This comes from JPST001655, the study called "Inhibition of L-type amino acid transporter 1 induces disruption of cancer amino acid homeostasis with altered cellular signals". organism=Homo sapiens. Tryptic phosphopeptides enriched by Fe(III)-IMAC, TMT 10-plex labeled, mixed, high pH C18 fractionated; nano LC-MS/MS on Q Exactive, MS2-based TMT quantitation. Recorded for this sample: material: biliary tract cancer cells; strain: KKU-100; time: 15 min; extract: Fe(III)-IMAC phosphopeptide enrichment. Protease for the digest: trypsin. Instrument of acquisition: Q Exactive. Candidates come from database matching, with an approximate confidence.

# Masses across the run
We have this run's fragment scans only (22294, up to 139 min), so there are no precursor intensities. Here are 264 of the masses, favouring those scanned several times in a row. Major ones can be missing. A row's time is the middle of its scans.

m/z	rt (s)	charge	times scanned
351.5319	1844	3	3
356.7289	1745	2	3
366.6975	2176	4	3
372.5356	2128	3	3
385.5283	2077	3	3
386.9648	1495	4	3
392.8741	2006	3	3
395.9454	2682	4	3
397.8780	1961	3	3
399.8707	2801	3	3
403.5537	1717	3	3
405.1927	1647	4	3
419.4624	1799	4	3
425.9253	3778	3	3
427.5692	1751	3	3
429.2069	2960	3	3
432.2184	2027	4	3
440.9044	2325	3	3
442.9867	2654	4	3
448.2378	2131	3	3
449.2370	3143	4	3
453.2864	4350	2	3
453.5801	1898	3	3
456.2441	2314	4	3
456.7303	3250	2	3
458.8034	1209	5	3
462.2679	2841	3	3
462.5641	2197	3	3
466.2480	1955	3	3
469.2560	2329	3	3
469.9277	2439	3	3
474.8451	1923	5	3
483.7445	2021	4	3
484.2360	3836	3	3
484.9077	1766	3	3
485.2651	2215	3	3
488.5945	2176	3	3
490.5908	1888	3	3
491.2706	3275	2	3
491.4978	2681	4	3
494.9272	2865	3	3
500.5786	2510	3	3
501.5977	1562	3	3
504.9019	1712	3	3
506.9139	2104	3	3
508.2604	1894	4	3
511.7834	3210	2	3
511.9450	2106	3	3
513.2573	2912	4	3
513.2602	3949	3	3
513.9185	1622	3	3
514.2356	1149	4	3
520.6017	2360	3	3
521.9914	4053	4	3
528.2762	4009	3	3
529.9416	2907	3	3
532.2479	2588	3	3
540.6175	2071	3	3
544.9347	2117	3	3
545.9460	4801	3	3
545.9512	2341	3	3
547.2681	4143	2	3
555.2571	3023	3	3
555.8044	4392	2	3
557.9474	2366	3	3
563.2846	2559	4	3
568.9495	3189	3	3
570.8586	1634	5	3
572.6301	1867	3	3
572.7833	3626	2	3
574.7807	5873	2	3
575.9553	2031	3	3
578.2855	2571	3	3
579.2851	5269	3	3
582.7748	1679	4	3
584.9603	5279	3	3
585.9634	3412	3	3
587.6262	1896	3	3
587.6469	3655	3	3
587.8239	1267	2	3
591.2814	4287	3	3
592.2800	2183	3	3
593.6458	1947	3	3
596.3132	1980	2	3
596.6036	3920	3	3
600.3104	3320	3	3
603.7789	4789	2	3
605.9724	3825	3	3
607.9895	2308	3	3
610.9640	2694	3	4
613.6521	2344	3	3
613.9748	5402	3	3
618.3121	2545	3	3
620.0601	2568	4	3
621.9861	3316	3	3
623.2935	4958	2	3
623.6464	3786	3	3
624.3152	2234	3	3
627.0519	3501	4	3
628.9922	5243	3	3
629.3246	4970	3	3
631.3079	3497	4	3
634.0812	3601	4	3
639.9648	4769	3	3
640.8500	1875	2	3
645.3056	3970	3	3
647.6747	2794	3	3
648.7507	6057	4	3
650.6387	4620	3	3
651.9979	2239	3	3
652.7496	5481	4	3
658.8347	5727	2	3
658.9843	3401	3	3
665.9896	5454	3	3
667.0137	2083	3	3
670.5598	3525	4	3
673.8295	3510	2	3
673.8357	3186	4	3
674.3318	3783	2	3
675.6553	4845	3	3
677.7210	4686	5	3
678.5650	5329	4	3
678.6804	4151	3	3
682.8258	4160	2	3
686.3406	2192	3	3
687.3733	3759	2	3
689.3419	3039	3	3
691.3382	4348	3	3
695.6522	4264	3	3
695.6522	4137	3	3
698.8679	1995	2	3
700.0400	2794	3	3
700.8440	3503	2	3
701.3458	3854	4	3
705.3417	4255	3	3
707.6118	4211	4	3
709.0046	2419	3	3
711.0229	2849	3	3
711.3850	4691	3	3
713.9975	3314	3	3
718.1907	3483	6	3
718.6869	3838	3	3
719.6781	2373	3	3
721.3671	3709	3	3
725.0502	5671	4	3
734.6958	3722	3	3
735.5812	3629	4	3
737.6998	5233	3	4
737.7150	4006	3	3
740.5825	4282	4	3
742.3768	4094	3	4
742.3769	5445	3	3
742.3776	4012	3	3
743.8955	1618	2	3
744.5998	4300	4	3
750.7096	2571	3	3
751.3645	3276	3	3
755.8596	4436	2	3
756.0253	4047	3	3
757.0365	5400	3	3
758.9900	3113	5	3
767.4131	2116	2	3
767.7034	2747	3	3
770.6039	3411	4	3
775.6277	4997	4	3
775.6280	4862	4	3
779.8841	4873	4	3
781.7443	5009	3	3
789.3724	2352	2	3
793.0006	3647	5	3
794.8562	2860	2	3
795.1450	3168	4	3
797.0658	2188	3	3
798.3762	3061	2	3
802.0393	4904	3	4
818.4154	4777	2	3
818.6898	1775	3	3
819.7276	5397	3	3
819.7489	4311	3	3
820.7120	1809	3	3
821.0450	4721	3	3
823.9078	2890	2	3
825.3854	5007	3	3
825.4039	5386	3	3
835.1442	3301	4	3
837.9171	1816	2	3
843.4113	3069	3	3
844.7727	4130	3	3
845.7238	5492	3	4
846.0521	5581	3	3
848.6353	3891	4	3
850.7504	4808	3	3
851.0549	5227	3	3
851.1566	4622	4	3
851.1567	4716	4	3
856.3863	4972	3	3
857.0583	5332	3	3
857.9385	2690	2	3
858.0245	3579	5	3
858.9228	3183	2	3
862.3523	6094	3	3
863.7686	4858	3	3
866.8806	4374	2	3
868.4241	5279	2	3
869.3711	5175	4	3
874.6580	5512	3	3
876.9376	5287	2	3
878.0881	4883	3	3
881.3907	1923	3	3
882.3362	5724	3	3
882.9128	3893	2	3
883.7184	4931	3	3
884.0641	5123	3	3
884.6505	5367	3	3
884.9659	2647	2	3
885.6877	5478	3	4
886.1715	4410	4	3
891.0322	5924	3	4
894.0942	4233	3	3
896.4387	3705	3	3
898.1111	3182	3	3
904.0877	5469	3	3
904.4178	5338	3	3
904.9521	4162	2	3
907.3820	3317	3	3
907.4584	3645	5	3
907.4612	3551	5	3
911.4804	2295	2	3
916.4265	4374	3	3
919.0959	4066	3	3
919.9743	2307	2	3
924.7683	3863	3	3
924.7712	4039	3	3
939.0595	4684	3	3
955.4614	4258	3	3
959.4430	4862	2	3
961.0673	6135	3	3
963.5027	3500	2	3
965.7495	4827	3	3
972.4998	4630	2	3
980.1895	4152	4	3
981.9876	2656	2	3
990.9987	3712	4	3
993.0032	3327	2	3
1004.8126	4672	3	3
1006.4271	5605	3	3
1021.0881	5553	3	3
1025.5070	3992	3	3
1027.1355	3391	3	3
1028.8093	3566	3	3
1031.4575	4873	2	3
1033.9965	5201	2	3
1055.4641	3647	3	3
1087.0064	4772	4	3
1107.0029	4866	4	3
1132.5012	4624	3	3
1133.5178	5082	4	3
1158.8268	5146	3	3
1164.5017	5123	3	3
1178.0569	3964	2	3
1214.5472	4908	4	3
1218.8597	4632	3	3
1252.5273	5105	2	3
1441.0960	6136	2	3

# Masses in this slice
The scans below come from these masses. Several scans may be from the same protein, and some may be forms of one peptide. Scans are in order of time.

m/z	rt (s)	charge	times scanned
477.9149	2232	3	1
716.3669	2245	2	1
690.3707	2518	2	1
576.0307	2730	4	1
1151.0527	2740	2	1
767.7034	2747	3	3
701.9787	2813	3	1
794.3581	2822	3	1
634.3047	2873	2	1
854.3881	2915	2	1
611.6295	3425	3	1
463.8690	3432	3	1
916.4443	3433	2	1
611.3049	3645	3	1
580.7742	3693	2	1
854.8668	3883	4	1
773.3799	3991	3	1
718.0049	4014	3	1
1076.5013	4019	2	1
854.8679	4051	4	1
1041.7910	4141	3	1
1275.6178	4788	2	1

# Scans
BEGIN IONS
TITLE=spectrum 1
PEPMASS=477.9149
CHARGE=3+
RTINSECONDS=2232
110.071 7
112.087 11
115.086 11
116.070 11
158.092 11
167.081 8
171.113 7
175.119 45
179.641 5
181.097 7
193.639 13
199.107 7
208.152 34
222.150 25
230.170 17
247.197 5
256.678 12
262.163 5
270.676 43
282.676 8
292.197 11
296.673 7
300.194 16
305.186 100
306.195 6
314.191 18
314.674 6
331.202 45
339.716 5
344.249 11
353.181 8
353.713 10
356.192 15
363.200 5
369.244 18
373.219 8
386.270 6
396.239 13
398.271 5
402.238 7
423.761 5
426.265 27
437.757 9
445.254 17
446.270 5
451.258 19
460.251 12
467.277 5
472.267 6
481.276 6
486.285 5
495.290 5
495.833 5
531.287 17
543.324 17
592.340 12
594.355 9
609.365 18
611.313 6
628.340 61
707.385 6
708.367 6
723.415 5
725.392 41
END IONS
Ions assigned:
mz,ion
112.087,imm R-NH3
158.092,y1-NH3+
171.113,PT-CO internal
175.119,y1+
181.097,PT-H2O internal
193.639,b1++
199.107,PT internal
222.150,b2++
230.170,cleaved tag
262.163,b3-NH3++
270.676,b3++
305.186,b4-H3PO4++
314.674,y6++
353.181,PPAS internal
353.713,b5-H3PO4++
356.192,y3-NH3+
363.200,y7++
373.219,y3+
386.270,b1+
402.238,b6-H3PO4++
426.265,b2-NH3+
437.757,b7-H3PO4++
445.254,parent-H3PO4+++
460.251,y4+
481.276,b8-H3PO4++
531.287,y5+
609.365,b4-H3PO4+
611.313,y6-NH3+
628.340,y6+
707.385,y7-H2O+
708.367,y7-NH3+
725.392,y7+
Leading candidate: (+229.16)-RGPS(+79.97)PPASPTR
Reliability: 99%
Lower-ranked matches: none

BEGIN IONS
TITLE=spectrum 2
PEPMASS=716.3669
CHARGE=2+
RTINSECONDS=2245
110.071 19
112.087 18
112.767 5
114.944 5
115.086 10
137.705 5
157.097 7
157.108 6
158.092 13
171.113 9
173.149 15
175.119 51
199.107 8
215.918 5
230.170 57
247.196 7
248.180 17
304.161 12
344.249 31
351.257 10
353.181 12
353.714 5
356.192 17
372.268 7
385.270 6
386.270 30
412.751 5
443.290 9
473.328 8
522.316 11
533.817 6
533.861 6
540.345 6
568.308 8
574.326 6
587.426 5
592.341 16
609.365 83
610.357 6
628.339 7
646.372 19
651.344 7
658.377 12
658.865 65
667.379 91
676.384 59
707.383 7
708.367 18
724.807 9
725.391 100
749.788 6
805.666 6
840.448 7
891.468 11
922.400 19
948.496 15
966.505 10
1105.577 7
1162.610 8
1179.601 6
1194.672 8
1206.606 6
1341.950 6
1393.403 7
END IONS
Same neutral mass as scan 1, at another charge and at about the same time. Shared peaks include scan 1's b1+, y1+, y6+ and y7+.
Ions assigned:
mz,ion
112.087,imm R-NH3
157.108,y1-H2O+
158.092,y1-NH3+
171.113,PT-CO internal
175.119,y1+
199.107,PT internal
230.170,cleaved tag
353.181,PPAS internal
353.714,b5-H3PO4++
356.192,y3-NH3+
386.270,b1+
443.290,b2+
540.345,b3+
609.365,b4-H3PO4+
628.339,y6+
667.379,parent-H3PO4++
707.383,y7-H2O+
708.367,y7-NH3+
725.391,y7+
891.468,y9-H3PO4+
Leading candidate: (+229.16)-RGPS(+79.97)PPASPTR
Reliability: 99%
Lower-ranked matches: none

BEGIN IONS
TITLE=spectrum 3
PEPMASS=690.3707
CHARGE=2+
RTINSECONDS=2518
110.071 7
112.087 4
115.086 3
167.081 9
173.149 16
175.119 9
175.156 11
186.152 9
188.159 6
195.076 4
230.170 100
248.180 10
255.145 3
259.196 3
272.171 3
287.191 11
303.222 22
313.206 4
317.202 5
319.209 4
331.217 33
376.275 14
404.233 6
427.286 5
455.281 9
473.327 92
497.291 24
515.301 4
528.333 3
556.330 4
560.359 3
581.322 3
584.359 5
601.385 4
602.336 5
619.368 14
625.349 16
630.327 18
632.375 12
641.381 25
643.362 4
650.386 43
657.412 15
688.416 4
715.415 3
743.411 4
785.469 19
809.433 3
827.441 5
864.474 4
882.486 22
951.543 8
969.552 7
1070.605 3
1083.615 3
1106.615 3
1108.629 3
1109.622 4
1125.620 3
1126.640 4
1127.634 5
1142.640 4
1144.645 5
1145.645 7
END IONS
Ions assigned:
mz,ion
230.170,cleaved tag
303.222,a1+
331.217,b1+
376.275,y1+
473.327,y2+
497.291,b3-H3PO4+
584.359,y3-NH3+
601.385,y3+
641.381,parent-H3PO4++
688.416,y4+
785.469,y5+
809.433,b6-H3PO4+
951.543,y7-H3PO4+
Leading candidate: (+229.16)-TPS(+79.97)PSQPK(+229.16)
Reliability: 85%
Lower-ranked matches: (+229.16)-T(+79.97)PSPSQPK(+229.16) - 10%
The site of the modification is ambiguous.

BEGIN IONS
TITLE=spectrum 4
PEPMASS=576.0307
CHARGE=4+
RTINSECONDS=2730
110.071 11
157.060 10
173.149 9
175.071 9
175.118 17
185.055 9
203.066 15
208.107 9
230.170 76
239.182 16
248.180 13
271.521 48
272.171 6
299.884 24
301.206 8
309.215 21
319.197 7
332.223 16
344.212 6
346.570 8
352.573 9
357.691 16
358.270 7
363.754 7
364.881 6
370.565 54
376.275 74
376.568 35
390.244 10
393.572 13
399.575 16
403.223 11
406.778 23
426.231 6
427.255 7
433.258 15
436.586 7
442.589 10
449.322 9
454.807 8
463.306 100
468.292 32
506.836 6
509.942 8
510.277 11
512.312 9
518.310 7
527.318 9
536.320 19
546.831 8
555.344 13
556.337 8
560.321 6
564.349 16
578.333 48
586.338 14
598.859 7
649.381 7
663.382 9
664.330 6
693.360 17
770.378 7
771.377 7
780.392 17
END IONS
Ions assigned:
mz,ion
230.170,cleaved tag
363.754,b2-NH3++
376.275,y1+
406.778,b3-H3PO4++
463.306,y2+
506.836,b5-H3PO4++
512.312,b4++
560.321,y3-H2O+
564.349,b6-H3PO4++
578.333,y3+
693.360,y4+
780.392,y5+
Leading candidate: (+229.16)-RK(+229.16)S(+79.97)LSDS(+79.97)ESDDSK(+229.16)
Reliability: 85%
Lower-ranked matches: (+229.16)-RK(+229.16)S(+79.97)LSDSES(+79.97)DDSK(+229.16) - 5%
The site of the modification is ambiguous.

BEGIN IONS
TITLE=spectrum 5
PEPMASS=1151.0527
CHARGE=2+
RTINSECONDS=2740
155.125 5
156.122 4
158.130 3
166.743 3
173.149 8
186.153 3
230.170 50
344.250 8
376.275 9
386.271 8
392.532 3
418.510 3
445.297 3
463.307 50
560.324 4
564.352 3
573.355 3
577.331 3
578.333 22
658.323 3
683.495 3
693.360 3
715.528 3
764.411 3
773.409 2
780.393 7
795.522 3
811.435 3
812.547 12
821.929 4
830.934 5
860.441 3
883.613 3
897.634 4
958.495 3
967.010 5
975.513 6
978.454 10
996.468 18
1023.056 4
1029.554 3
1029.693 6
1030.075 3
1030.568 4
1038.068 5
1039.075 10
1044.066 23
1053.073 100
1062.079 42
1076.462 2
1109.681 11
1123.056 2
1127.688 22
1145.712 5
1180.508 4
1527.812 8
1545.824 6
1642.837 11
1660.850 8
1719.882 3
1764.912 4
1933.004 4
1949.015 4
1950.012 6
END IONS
Same neutral mass as scan 4, in a different charge state and at about the same time. The peaks in common include that scan's y1+, y2+, y3+, y4+ and y5+.
Ions assigned:
mz,ion
230.170,cleaved tag
376.275,y1+
386.271,b1+
445.297,y2-H2O+
463.307,y2+
560.324,y3-H2O+
564.352,b6-H3PO4++
578.333,y3+
693.360,y4+
715.528,a2+
780.393,y5+
812.547,b3-H3PO4+
978.454,y7-H3PO4+
1127.688,b6-H3PO4+
1180.508,y9-H3PO4+
Leading candidate: (+229.16)-RK(+229.16)S(+79.97)LSDS(+79.97)ESDDSK(+229.16)
Reliability: 80%
Lower-ranked matches: (+229.16)-RK(+229.16)S(+79.97)LS(+79.97)DSESDDSK(+229.16) - 10%
The site of the modification is ambiguous.

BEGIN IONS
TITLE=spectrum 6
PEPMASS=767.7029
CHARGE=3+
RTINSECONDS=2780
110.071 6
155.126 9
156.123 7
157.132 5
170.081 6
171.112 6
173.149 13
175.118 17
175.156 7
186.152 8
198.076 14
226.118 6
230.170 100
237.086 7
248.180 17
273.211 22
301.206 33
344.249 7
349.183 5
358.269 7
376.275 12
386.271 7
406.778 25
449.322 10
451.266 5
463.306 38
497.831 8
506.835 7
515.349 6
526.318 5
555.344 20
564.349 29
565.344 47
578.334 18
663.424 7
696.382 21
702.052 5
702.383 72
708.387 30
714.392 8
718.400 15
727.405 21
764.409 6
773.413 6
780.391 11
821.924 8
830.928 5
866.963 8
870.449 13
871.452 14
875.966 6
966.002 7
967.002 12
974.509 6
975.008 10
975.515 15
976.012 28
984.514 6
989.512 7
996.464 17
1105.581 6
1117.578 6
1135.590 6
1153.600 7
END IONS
Same neutral mass as scan 4, at another charge. Recurring here: scan 4's y1+, y2+, y3+ and y5+.
Ions assigned:
mz,ion
230.170,cleaved tag
376.275,y1+
386.271,b1+
406.778,b3-H3PO4++
463.306,y2+
506.835,b5-H3PO4++
564.349,b6-H3PO4++
578.334,y3+
780.391,y5+
Leading candidate: (+229.16)-RK(+229.16)S(+79.97)LSDS(+79.97)ESDDSK(+229.16)
Reliability: 80%
Lower-ranked matches: (+229.16)-RK(+229.16)SLS(+79.97)DS(+79.97)ESDDSK(+229.16) - 10%; (+229.16)-RK(+229.16)S(+79.97)LSDSES(+79.97)DDSK(+229.16) - 5%
The site of the modification is ambiguous.

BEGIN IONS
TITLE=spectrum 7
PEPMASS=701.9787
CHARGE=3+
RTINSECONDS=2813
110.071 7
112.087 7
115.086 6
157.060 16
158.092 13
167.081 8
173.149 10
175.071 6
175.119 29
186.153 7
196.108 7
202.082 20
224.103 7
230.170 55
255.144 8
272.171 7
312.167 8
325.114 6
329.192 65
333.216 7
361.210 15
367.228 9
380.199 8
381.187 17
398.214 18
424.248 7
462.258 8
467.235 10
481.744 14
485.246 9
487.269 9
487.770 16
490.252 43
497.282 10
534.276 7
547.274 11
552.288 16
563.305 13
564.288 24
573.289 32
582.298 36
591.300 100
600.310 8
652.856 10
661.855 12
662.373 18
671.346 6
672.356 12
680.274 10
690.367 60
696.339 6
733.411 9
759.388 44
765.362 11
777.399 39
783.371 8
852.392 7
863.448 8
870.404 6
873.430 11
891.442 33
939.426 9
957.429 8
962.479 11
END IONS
Ions assigned:
mz,ion
112.087,imm R-NH3
157.060,SS-H2O internal
158.092,y1-NH3+
175.071,SS internal
175.119,y1+
202.082,SN internal
230.170,cleaved tag
312.167,y3-NH3+
329.192,y3+
333.216,a1+
361.210,b1+
398.214,y4-H3PO4+
462.258,a2+
485.246,y5-H3PO4+
490.252,b2+
563.305,a3+
573.289,b3-H2O+
582.298,y6-H3PO4+
591.300,b3+
662.373,a4+
672.356,b4-H2O+
680.274,y6+
690.367,b4+
696.339,y7-H3PO4+
759.388,b5-H2O+
777.399,b5+
783.371,y8-H3PO4+
863.448,a6+
870.404,y9-H3PO4+
873.430,b6-H2O+
891.442,b6+
957.429,y10-H3PO4+
962.479,b7+
Leading candidate: (+229.16)-METVSNASSSSNPSS(+79.97)PGR
Reliability: 95%
Lower-ranked matches: none

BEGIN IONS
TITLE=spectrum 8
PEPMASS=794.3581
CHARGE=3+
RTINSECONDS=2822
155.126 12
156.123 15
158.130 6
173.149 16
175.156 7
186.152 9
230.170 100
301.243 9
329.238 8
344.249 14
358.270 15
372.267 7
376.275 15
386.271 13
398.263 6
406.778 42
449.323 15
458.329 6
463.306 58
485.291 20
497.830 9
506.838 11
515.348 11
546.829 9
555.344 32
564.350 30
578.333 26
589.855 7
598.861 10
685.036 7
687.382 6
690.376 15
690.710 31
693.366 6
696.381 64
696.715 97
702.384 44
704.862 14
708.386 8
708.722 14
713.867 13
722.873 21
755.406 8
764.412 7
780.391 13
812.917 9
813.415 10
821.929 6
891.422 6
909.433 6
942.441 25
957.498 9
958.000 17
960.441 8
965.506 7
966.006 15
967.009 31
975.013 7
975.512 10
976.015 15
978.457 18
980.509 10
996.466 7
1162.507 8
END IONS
Relative to scan 4, this peptide measures about 79.96 Da heavier. Shared peaks include that scan's y1+, y2+, y3+, y4+ and y5+.
Ions assigned:
mz,ion
230.170,cleaved tag
372.267,b2++
376.275,y1+
386.271,b1+
406.778,b3-H3PO4++
463.306,y2+
578.333,y3+
693.366,y4+
780.391,y5+
891.422,y6-H2O+
909.433,y6+
978.457,y7-H3PO4+
Leading candidate: (+229.16)-RK(+229.16)S(+79.97)LS(+79.97)DS(+79.97)ESDDSK(+229.16)
Reliability: 85%
Lower-ranked matches: (+229.16)-RK(+229.16)S(+79.97)LSDS(+79.97)ES(+79.97)DDSK(+229.16) - 10%
The site of the modification is ambiguous.

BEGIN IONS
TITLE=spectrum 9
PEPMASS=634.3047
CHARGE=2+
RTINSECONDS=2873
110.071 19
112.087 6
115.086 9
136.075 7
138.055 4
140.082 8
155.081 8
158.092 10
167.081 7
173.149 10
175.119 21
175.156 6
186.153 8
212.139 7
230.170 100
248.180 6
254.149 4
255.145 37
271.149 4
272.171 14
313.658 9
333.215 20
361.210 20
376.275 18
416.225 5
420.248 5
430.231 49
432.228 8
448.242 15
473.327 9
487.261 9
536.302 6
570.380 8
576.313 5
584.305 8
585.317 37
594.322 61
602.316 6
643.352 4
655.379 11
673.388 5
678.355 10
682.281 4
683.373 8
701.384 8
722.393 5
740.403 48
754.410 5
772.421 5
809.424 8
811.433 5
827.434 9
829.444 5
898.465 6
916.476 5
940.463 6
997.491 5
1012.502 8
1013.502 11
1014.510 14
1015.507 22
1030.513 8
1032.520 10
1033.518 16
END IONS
Ions assigned:
mz,ion
112.087,imm R-NH3
158.092,y1-NH3+
175.119,y1+
230.170,cleaved tag
254.149,PGV internal
255.145,y2-NH3+
272.171,y2+
333.215,a1+
361.210,b1+
416.225,y4+
430.231,b2-H3PO4+
487.261,y5+
584.305,b4-H3PO4+
585.317,parent-H3PO4++
643.352,y7+
682.281,b4+
683.373,b5-H3PO4+
722.393,y8-H2O+
740.403,y8+
754.410,b6-H3PO4+
809.424,y9-H3PO4+
811.433,b7-H3PO4+
898.465,b8-H3PO4+
Leading candidate: (+229.16)-MS(+79.97)PGVAGSPR
Reliability: 99%
Lower-ranked matches: none

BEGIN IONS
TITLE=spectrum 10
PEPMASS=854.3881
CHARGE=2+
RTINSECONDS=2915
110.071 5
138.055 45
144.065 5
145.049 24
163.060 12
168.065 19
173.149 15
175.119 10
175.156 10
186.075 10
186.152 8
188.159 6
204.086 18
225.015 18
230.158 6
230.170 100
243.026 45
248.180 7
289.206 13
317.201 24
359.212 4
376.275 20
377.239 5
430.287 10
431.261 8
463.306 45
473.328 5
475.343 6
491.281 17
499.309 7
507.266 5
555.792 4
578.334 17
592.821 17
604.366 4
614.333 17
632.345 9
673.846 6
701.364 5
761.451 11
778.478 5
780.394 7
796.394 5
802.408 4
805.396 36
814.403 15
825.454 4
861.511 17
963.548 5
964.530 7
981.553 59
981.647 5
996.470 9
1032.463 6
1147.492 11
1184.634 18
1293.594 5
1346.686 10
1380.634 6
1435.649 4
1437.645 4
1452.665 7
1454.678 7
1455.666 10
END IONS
Compared with scan 4, this peptide measures about 593.33 Da lighter. Recurring here: scan 4's y1+, y2+, y3+ and y5+.
Ions assigned:
mz,ion
230.170,cleaved tag
289.206,a1+
317.201,b1+
376.275,y1+
430.287,b2+
463.306,y2+
499.309,b3-H3PO4+
578.334,y3+
614.333,b4-H3PO4+
701.364,b5-H3PO4+
780.394,y5+
805.396,parent-H3PO4++
996.470,y7+
1032.463,b8-H3PO4+
1147.492,b9-H3PO4+
1293.594,y10-H3PO4+
Leading candidate: (+229.16)-SLS(+79.97)DSESDDSK(+229.16)
Reliability: 80%
Lower-ranked matches: (+229.16)-SLSDS(+79.97)ESDDSK(+229.16) - 15%
The site of the modification is ambiguous.

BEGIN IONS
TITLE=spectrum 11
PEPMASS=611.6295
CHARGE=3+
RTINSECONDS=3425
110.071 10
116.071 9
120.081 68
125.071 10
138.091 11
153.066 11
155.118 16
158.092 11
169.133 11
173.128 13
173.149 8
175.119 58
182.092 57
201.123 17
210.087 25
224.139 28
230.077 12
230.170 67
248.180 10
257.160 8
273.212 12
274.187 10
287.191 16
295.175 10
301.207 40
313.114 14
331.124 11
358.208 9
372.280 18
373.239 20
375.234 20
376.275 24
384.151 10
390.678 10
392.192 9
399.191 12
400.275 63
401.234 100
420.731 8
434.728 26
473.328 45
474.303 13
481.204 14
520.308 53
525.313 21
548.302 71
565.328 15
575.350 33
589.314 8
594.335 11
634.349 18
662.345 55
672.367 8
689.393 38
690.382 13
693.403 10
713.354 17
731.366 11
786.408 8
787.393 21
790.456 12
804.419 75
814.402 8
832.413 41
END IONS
Ions assigned:
mz,ion
120.081,imm F
158.092,y1-NH3+
173.128,TV-CO internal
175.119,y1+
201.123,TV internal
230.077,N(+0.98)N internal
230.170,cleaved tag
257.160,y2-NH3+
274.187,y2+
287.191,b1+
313.114,N(+0.98)NT-H2O internal
331.124,N(+0.98)NT internal
358.208,y3-NH3+
373.239,a2+
375.234,y3+
401.234,b2+
474.303,y4+
520.308,a3+
548.302,b3+
575.350,y5+
634.349,a4+
662.345,b4+
672.367,y6-NH3+
689.393,y6+
731.366,b5-H2O+
786.408,y7-H2O+
787.393,y7-NH3+
804.419,y7+
832.413,b6-H3PO4+
Leading candidate: (+229.16)-GNFNST(+79.97)VN(+0.98)NTVTVR
Reliability: 80%
Lower-ranked matches: (+229.16)-GNFNST(+79.97)VNN(+0.98)TVTVR - 10%

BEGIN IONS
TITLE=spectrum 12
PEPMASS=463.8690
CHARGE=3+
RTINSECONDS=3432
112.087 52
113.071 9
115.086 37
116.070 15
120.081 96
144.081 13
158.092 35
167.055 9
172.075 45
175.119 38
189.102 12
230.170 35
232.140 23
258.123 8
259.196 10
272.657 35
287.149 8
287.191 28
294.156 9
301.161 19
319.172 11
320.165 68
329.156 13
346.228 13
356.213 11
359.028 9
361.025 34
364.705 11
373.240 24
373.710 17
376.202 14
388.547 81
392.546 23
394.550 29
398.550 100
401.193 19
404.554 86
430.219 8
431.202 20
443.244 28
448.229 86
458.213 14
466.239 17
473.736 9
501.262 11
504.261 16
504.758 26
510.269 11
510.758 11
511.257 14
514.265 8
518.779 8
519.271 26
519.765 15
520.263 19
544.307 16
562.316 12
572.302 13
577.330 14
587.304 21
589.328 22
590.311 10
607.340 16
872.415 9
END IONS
Ions assigned:
mz,ion
112.087,imm R-NH3
120.081,imm F
158.092,y1-NH3+
175.119,y1+
230.170,cleaved tag
232.140,y2+
259.196,a1+
287.191,b1+
301.161,y3-H3PO4+
346.228,a2+
356.213,b2-H2O+
373.710,b5-H3PO4++
376.202,y6-H3PO4++
431.202,parent-H3PO4+++
443.244,b3-H3PO4+
448.229,y4-H3PO4+
590.311,b4-H3PO4+
Leading candidate: (+229.16)-GSS(+79.97)FRFS(+79.97)GR
Reliability: 55%
Lower-ranked matches: (+229.16)-GS(+79.97)SFRFS(+79.97)GR - 45%
The site of the modification is ambiguous.

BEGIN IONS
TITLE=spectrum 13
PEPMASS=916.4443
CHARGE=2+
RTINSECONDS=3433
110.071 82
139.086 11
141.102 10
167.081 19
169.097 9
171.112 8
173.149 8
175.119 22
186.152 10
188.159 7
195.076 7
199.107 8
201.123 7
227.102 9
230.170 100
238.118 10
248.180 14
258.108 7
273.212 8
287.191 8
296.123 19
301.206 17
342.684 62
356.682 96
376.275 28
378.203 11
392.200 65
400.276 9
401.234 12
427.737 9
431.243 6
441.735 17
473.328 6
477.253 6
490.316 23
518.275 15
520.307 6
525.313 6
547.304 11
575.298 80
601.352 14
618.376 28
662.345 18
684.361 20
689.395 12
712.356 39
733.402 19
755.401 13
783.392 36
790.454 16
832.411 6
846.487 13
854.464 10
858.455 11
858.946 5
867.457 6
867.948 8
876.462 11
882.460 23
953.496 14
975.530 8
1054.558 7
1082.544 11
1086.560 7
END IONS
Ions assigned:
mz,ion
175.119,y1+
230.170,cleaved tag
287.191,b1+
401.234,b2+
520.307,a3+
662.345,b4+
689.395,y6+
832.411,b6-H3PO4+
867.457,parent-H3PO4++
Leading candidate: (+229.16)-GNFNS(+79.97)TVNNTVTVR
Reliability: 65%
Lower-ranked matches: (+229.16)-GNFNST(+79.97)VNNTVTVR - 20%
The site of the modification is ambiguous.

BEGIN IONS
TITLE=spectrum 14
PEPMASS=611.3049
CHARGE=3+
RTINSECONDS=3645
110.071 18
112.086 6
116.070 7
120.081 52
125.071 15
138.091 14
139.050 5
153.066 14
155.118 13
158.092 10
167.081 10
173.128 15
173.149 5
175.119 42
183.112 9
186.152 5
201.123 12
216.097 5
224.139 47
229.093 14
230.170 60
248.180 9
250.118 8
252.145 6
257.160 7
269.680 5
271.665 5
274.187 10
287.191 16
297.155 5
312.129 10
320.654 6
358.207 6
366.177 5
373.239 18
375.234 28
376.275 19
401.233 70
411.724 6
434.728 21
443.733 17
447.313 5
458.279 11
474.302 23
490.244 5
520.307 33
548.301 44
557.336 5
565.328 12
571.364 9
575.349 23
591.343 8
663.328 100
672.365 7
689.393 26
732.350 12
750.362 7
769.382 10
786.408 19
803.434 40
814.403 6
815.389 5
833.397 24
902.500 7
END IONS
Ions assigned:
mz,ion
112.086,imm R-NH3
120.081,imm F
158.092,y1-NH3+
173.128,TV-CO internal
175.119,y1+
183.112,TV-H2O internal
201.123,TV internal
216.097,NT internal
229.093,NN internal
230.170,cleaved tag
257.160,y2-NH3+
274.187,y2+
287.191,b1+
358.207,y3-NH3+
373.239,a2+
375.234,y3+
401.233,b2+
474.302,y4+
520.307,a3+
548.301,b3+
557.336,y5-H2O+
575.349,y5+
672.365,y6-NH3+
689.393,y6+
786.408,y7-NH3+
803.434,y7+
902.500,y8+
Leading candidate: (+229.16)-GNFNS(+79.97)TVNNTVTVR
Reliability: 50%
Lower-ranked matches: (+229.16)-GNFNST(+79.97)VNNTVTVR - 40%
The site of the modification is ambiguous.

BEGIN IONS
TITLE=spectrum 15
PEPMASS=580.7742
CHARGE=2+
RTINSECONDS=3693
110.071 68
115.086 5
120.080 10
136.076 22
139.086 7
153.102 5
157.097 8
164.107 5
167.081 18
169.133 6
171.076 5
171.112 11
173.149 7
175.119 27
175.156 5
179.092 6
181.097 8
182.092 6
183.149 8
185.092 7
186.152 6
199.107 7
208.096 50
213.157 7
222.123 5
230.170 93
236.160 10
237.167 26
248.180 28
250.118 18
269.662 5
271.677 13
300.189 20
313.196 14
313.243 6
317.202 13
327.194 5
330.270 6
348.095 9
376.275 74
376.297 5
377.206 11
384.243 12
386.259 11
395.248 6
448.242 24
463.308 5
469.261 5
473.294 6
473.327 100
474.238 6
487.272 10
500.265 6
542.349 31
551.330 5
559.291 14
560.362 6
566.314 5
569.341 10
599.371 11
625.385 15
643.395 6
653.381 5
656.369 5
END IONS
Ions assigned:
mz,ion
175.119,y1+
230.170,cleaved tag
377.206,b1+
384.243,b2-CH4SO+
448.242,b2+
Leading candidate: (+229.16)-M(+15.99)AM(+15.99)T(+79.97)LPR
Reliability: 90%
Lower-ranked matches: none

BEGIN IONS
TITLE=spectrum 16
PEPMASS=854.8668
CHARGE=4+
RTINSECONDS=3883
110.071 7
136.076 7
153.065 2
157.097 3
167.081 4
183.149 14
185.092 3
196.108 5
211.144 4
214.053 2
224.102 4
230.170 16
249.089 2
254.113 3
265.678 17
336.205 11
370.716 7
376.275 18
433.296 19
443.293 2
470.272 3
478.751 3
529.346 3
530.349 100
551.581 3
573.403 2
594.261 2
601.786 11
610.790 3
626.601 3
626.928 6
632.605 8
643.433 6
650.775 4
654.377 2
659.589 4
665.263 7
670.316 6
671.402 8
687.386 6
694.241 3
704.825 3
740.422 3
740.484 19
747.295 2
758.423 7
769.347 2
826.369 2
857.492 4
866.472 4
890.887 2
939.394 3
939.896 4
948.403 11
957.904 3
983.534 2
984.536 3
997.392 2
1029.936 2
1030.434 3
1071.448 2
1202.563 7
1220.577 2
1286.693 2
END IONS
Ions assigned:
mz,ion
110.071,imm H
136.076,imm Y
157.097,SP-CO internal
167.081,SP-H2O internal
183.149,PL-CO internal
185.092,SP internal
211.144,PL internal
230.170,cleaved tag
249.089,TM(+15.99) internal
265.678,y3++
336.205,b4++
370.716,b5-H3PO4++
376.275,y1+
433.296,y2+
443.293,b2+
478.751,b7-H3PO4++
530.349,y3+
601.786,b9-H3PO4++
643.433,y4+
650.775,b9++
654.377,b4-NH3+
670.316,b10-H3PO4++
671.402,b4+
740.422,b5-H3PO4+
740.484,y5+
997.392,b15-H3PO4++
1202.563,b9-H3PO4+
Leading candidate: (+229.16)-GRLDS(+79.97)SEMDHS(+79.97)ENEDYTM(+15.99)SSPLPGK(+229.16)
Reliability: 55%
Lower-ranked matches: (+229.16)-GRLDS(+79.97)SEMDHSENEDYTM(+15.99)SS(+79.97)PLPGK(+229.16) - 15%; (+229.16)-GRLDSS(+79.97)EMDHS(+79.97)ENEDYTM(+15.99)SSPLPGK(+229.16) - 15%
The site of the modification is ambiguous.

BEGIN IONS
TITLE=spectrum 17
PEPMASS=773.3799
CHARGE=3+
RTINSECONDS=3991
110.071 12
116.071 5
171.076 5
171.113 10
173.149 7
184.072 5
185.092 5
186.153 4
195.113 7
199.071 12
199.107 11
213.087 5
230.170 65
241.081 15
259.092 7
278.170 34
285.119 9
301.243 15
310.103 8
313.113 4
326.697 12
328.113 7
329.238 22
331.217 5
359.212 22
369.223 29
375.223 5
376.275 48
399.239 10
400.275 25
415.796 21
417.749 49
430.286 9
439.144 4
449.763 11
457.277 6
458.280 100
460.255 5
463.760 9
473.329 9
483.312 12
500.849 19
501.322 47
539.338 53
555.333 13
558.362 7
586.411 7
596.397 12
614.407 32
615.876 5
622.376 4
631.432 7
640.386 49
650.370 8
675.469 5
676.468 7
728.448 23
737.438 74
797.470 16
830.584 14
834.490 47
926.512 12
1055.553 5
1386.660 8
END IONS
Ions assigned:
mz,ion
171.113,PT-CO internal
185.092,DP-CO internal
195.113,PP internal
199.107,PT internal
213.087,DP internal
230.170,cleaved tag
241.081,EE-H2O internal
259.092,EE internal
301.243,a1+
329.238,b1+
369.223,y4++
376.275,y1+
400.275,b2+
417.749,y5++
473.329,a3+
483.312,b3-H2O+
501.322,b3+
539.338,y2+
586.411,a4+
596.397,b4-H2O+
614.407,b4+
622.376,y3-H2O+
640.386,y3+
728.448,b5+
737.438,y4+
797.470,b6-H3PO4+
834.490,y5+
926.512,b7-H3PO4+
1055.553,b8-H3PO4+
1386.660,b11-H3PO4+
Leading candidate: (+229.16)-VATLNS(+79.97)EEESDPPTYK(+229.16)
Reliability: 99%
Lower-ranked matches: none

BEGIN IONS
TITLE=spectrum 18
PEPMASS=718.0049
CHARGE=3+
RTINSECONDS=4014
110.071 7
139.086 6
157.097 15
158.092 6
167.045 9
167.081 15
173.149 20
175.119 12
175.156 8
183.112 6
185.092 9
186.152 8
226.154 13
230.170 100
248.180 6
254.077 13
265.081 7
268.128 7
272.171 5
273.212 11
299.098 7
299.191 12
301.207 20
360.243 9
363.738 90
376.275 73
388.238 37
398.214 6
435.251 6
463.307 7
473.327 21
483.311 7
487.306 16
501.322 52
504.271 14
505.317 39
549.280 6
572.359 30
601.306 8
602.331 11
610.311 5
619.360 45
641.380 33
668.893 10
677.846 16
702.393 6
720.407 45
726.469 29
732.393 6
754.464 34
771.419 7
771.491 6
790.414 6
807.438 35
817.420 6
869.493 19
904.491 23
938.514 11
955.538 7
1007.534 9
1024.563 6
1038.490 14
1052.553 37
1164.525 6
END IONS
Ions assigned:
mz,ion
157.097,PS-CO internal
167.081,PS-H2O internal
185.092,PS internal
230.170,cleaved tag
273.212,a1+
301.207,b1+
360.243,a2+
376.275,y1+
388.238,b2+
473.327,a3+
483.311,b3-H2O+
487.306,y2-H2O+
501.322,b3+
505.317,y2+
572.359,b4+
602.331,y3-NH3+
619.360,y3+
641.380,b5-H3PO4+
702.393,y4-H2O+
720.407,y4+
754.464,b6-H3PO4+
790.414,y5-NH3+
807.438,y5+
869.493,b7-H3PO4+
904.491,y6+
Leading candidate: (+229.16)-ASLAS(+79.97)LDS(+79.97)NPSTNEK(+229.16)
Reliability: 99%
Lower-ranked matches: none

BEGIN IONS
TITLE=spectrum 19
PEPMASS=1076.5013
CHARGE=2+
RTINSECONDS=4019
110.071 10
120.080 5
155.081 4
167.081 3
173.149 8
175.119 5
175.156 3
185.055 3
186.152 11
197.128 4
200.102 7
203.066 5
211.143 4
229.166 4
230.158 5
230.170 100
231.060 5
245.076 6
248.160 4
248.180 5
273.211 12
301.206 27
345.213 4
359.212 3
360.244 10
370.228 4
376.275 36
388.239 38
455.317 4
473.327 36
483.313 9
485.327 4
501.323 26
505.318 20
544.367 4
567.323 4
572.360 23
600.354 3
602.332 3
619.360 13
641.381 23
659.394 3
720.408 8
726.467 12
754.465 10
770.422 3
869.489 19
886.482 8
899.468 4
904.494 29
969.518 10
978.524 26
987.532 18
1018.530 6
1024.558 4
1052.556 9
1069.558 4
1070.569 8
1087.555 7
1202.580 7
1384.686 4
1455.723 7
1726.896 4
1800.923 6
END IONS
Same neutral mass as scan 18, at another charge and at about the same time. Shared peaks include scan 18's b2+, b3+, b4+, y1+, y2+, y3+, y4+ and y6+.
Ions assigned:
mz,ion
230.170,cleaved tag
273.211,a1+
301.206,b1+
360.244,a2+
370.228,b2-H2O+
376.275,y1+
388.239,b2+
473.327,a3+
483.313,b3-H2O+
501.323,b3+
505.318,y2+
544.367,a4+
572.360,b4+
602.332,y3-NH3+
619.360,y3+
641.381,b5-H3PO4+
720.408,y4+
754.465,b6-H3PO4+
869.489,b7-H3PO4+
886.482,y6-H2O+
904.494,y6+
1018.530,y7+
1087.555,y8-H3PO4+
1202.580,y9-H3PO4+
Leading candidate: (+229.16)-ASLAS(+79.97)LDS(+79.97)NPSTNEK(+229.16)
Reliability: 95%
Lower-ranked matches: none

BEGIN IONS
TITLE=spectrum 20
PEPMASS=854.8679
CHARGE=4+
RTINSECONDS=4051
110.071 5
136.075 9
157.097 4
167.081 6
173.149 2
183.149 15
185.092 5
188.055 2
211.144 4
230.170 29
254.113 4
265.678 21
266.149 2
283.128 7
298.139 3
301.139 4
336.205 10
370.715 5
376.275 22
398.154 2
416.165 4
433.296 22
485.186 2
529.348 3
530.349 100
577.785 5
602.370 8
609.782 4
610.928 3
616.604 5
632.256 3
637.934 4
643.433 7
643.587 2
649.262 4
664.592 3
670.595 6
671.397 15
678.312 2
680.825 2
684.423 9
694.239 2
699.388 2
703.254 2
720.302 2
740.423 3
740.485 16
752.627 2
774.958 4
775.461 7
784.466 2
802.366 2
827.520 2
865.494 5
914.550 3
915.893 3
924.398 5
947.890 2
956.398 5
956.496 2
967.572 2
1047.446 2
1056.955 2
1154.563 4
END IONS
Ions assigned:
mz,ion
110.071,imm H
136.075,imm Y
157.097,SP-CO internal
167.081,SP-H2O internal
183.149,PL-CO internal
185.092,SP internal
211.144,PL internal
230.170,cleaved tag
265.678,y3++
336.205,b4++
370.715,b5-H3PO4++
376.275,y1+
433.296,y2+
530.349,y3+
609.782,b9-H3PO4++
643.433,y4+
671.397,b4+
678.312,b10-H3PO4++
703.254,b15+++
740.423,b5-H3PO4+
740.485,y5+
827.520,y6+
914.550,y7+
956.496,b7-H3PO4+
Leading candidate: (+229.16)-GRLDS(+79.97)SEM(+15.99)DHS(+79.97)ENEDYTMSSPLPGK(+229.16)
Reliability: 55%
Lower-ranked matches: (+229.16)-GRLDS(+79.97)SEM(+15.99)DHSENEDY(+79.97)TMSSPLPGK(+229.16) - 20%; (+229.16)-GRLDS(+79.97)SEM(+15.99)DHSENEDYT(+79.97)MSSPLPGK(+229.16) - 15%
The site of the modification is ambiguous.

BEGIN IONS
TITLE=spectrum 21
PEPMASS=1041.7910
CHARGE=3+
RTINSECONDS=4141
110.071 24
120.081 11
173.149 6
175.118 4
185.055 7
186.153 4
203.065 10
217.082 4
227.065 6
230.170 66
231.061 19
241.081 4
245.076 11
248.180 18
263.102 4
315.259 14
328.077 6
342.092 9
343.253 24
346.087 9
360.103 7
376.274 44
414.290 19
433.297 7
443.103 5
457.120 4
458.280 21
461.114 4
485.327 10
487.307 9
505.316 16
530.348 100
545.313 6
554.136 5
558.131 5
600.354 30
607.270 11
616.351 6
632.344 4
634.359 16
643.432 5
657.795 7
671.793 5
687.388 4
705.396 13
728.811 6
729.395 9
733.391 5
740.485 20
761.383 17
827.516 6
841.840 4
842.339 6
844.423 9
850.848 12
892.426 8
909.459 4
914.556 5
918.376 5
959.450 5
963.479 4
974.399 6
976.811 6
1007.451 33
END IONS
Ions assigned:
mz,ion
110.071,imm H
185.055,DS-H2O internal
203.065,DS internal
217.082,SE internal
227.065,ED-H2O internal
230.170,cleaved tag
245.076,ED internal
315.259,a1+
343.253,b1+
376.274,y1+
433.297,y2+
458.280,b2+
530.348,y3+
545.313,b3+
607.270,b9-H3PO4++
632.344,b4+
643.432,y4+
671.793,b10-H3PO4++
728.811,b11-H3PO4++
733.391,a5+
740.485,y5+
761.383,b5+
827.516,y6+
850.848,b13-H3PO4++
892.426,b6+
914.556,y7+
1007.451,b7+
Leading candidate: (+229.16)-LDSSEMDHS(+79.97)ENEDYTM(+15.99)SSPLPGK(+229.16)
Reliability: 99%
Lower-ranked matches: none

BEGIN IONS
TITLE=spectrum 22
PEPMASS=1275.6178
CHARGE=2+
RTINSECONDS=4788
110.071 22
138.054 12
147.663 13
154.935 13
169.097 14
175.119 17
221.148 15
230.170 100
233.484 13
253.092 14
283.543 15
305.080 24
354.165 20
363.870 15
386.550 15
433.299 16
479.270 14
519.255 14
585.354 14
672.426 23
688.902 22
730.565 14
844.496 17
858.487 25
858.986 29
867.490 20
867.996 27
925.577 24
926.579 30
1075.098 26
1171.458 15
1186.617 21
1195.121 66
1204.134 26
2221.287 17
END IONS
Ions assigned:
mz,ion
230.170,cleaved tag
305.080,b2+
354.165,b3-CH4SO+
433.299,y2+
672.426,y5+
688.902,y11-H3PO4++
858.487,y14-H3PO4++
858.986,y14-H3PO4++ iso1
925.577,y7+
Leading candidate: (+42.01)-M(+15.99)DLFGDLPEPERS(+79.97)PRPAAGK(+229.16)
Reliability: 90%
Lower-ranked matches: none

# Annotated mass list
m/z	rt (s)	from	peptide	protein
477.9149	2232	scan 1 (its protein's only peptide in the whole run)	(+229.16)-RGPS(+79.97)PPASPTR	PKN3 (rests on one peptide)
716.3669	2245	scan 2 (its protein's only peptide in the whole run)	(+229.16)-RGPS(+79.97)PPASPTR	PKN3 (rests on one peptide)
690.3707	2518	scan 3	(+229.16)-TPS(+79.97)PSQPK(+229.16) (site uncertain)	PDS5B
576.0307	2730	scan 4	(+229.16)-RK(+229.16)S(+79.97)LSDS(+79.97)ESDDSK(+229.16) (site uncertain)	CBX3
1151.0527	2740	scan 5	(+229.16)-RK(+229.16)S(+79.97)LSDS(+79.97)ESDDSK(+229.16) (site uncertain)	CBX3
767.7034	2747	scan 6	(+229.16)-RK(+229.16)S(+79.97)LSDS(+79.97)ESDDSK(+229.16) (site uncertain)	CBX3
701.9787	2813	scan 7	(+229.16)-METVSNASSSSNPSS(+79.97)PGR	PDS5B
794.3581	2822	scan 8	(+229.16)-RK(+229.16)S(+79.97)LS(+79.97)DS(+79.97)ESDDSK(+229.16) (site uncertain)	CBX3
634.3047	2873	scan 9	(+229.16)-MS(+79.97)PGVAGSPR	NCOA2
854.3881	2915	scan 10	(+229.16)-SLS(+79.97)DSESDDSK(+229.16) (site uncertain)	CBX3
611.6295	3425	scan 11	(+229.16)-GNFNST(+79.97)VN(+0.98)NTVTVR (uncertain)	DOCK10
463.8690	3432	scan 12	(+229.16)-GSS(+79.97)FRFS(+79.97)GR (site uncertain)	FARP1
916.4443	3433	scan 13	(+229.16)-GNFNS(+79.97)TVNNTVTVR (site uncertain)	DOCK10
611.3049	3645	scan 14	(+229.16)-GNFNS(+79.97)TVNNTVTVR (site uncertain)	DOCK10
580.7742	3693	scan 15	(+229.16)-M(+15.99)AM(+15.99)T(+79.97)LPR	ABL2
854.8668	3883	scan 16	(+229.16)-GRLDS(+79.97)SEMDHS(+79.97)ENEDYTM(+15.99)SSPLPGK(+229.16) (uncertain)	PDS5B, if the peptide is right
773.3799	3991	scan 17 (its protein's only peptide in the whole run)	(+229.16)-VATLNS(+79.97)EEESDPPTYK(+229.16)	HDLBP (rests on one peptide)
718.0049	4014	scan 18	(+229.16)-ASLAS(+79.97)LDS(+79.97)NPSTNEK(+229.16)	DOCK10
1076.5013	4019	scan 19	(+229.16)-ASLAS(+79.97)LDS(+79.97)NPSTNEK(+229.16)	DOCK10
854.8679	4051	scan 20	(+229.16)-GRLDS(+79.97)SEM(+15.99)DHS(+79.97)ENEDYTMSSPLPGK(+229.16) (site uncertain)	PDS5B
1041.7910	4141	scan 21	(+229.16)-LDSSEMDHS(+79.97)ENEDYTM(+15.99)SSPLPGK(+229.16)	PDS5B
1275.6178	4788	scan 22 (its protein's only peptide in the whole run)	(+42.01)-M(+15.99)DLFGDLPEPERS(+79.97)PRPAAGK(+229.16)	ILKAP (rests on one peptide)

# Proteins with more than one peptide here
- Scans 3, 7, 20 and 21: 4 peptides of Sister chromatid cohesion protein PDS5 homolog B (PDS5B, Q9NTI5). These scans cover residues 1152-1169, 1172-1196 and 1381-1388 of its 1447 residues. Scan 16 may belong here too.
- Scans 4, 5, 6, 8 and 10: 2 peptides of Chromobox protein homolog 3 (CBX3, Q13185). These scans cover residues 91-103 of its 183 residues.
- Scans 11, 13, 14, 18 and 19: 2 peptides of Dedicator of cytokinesis protein 10 (DOCK10, Q96BY6). These scans cover residues 191-204 and 1288-1302 of its 2186 residues.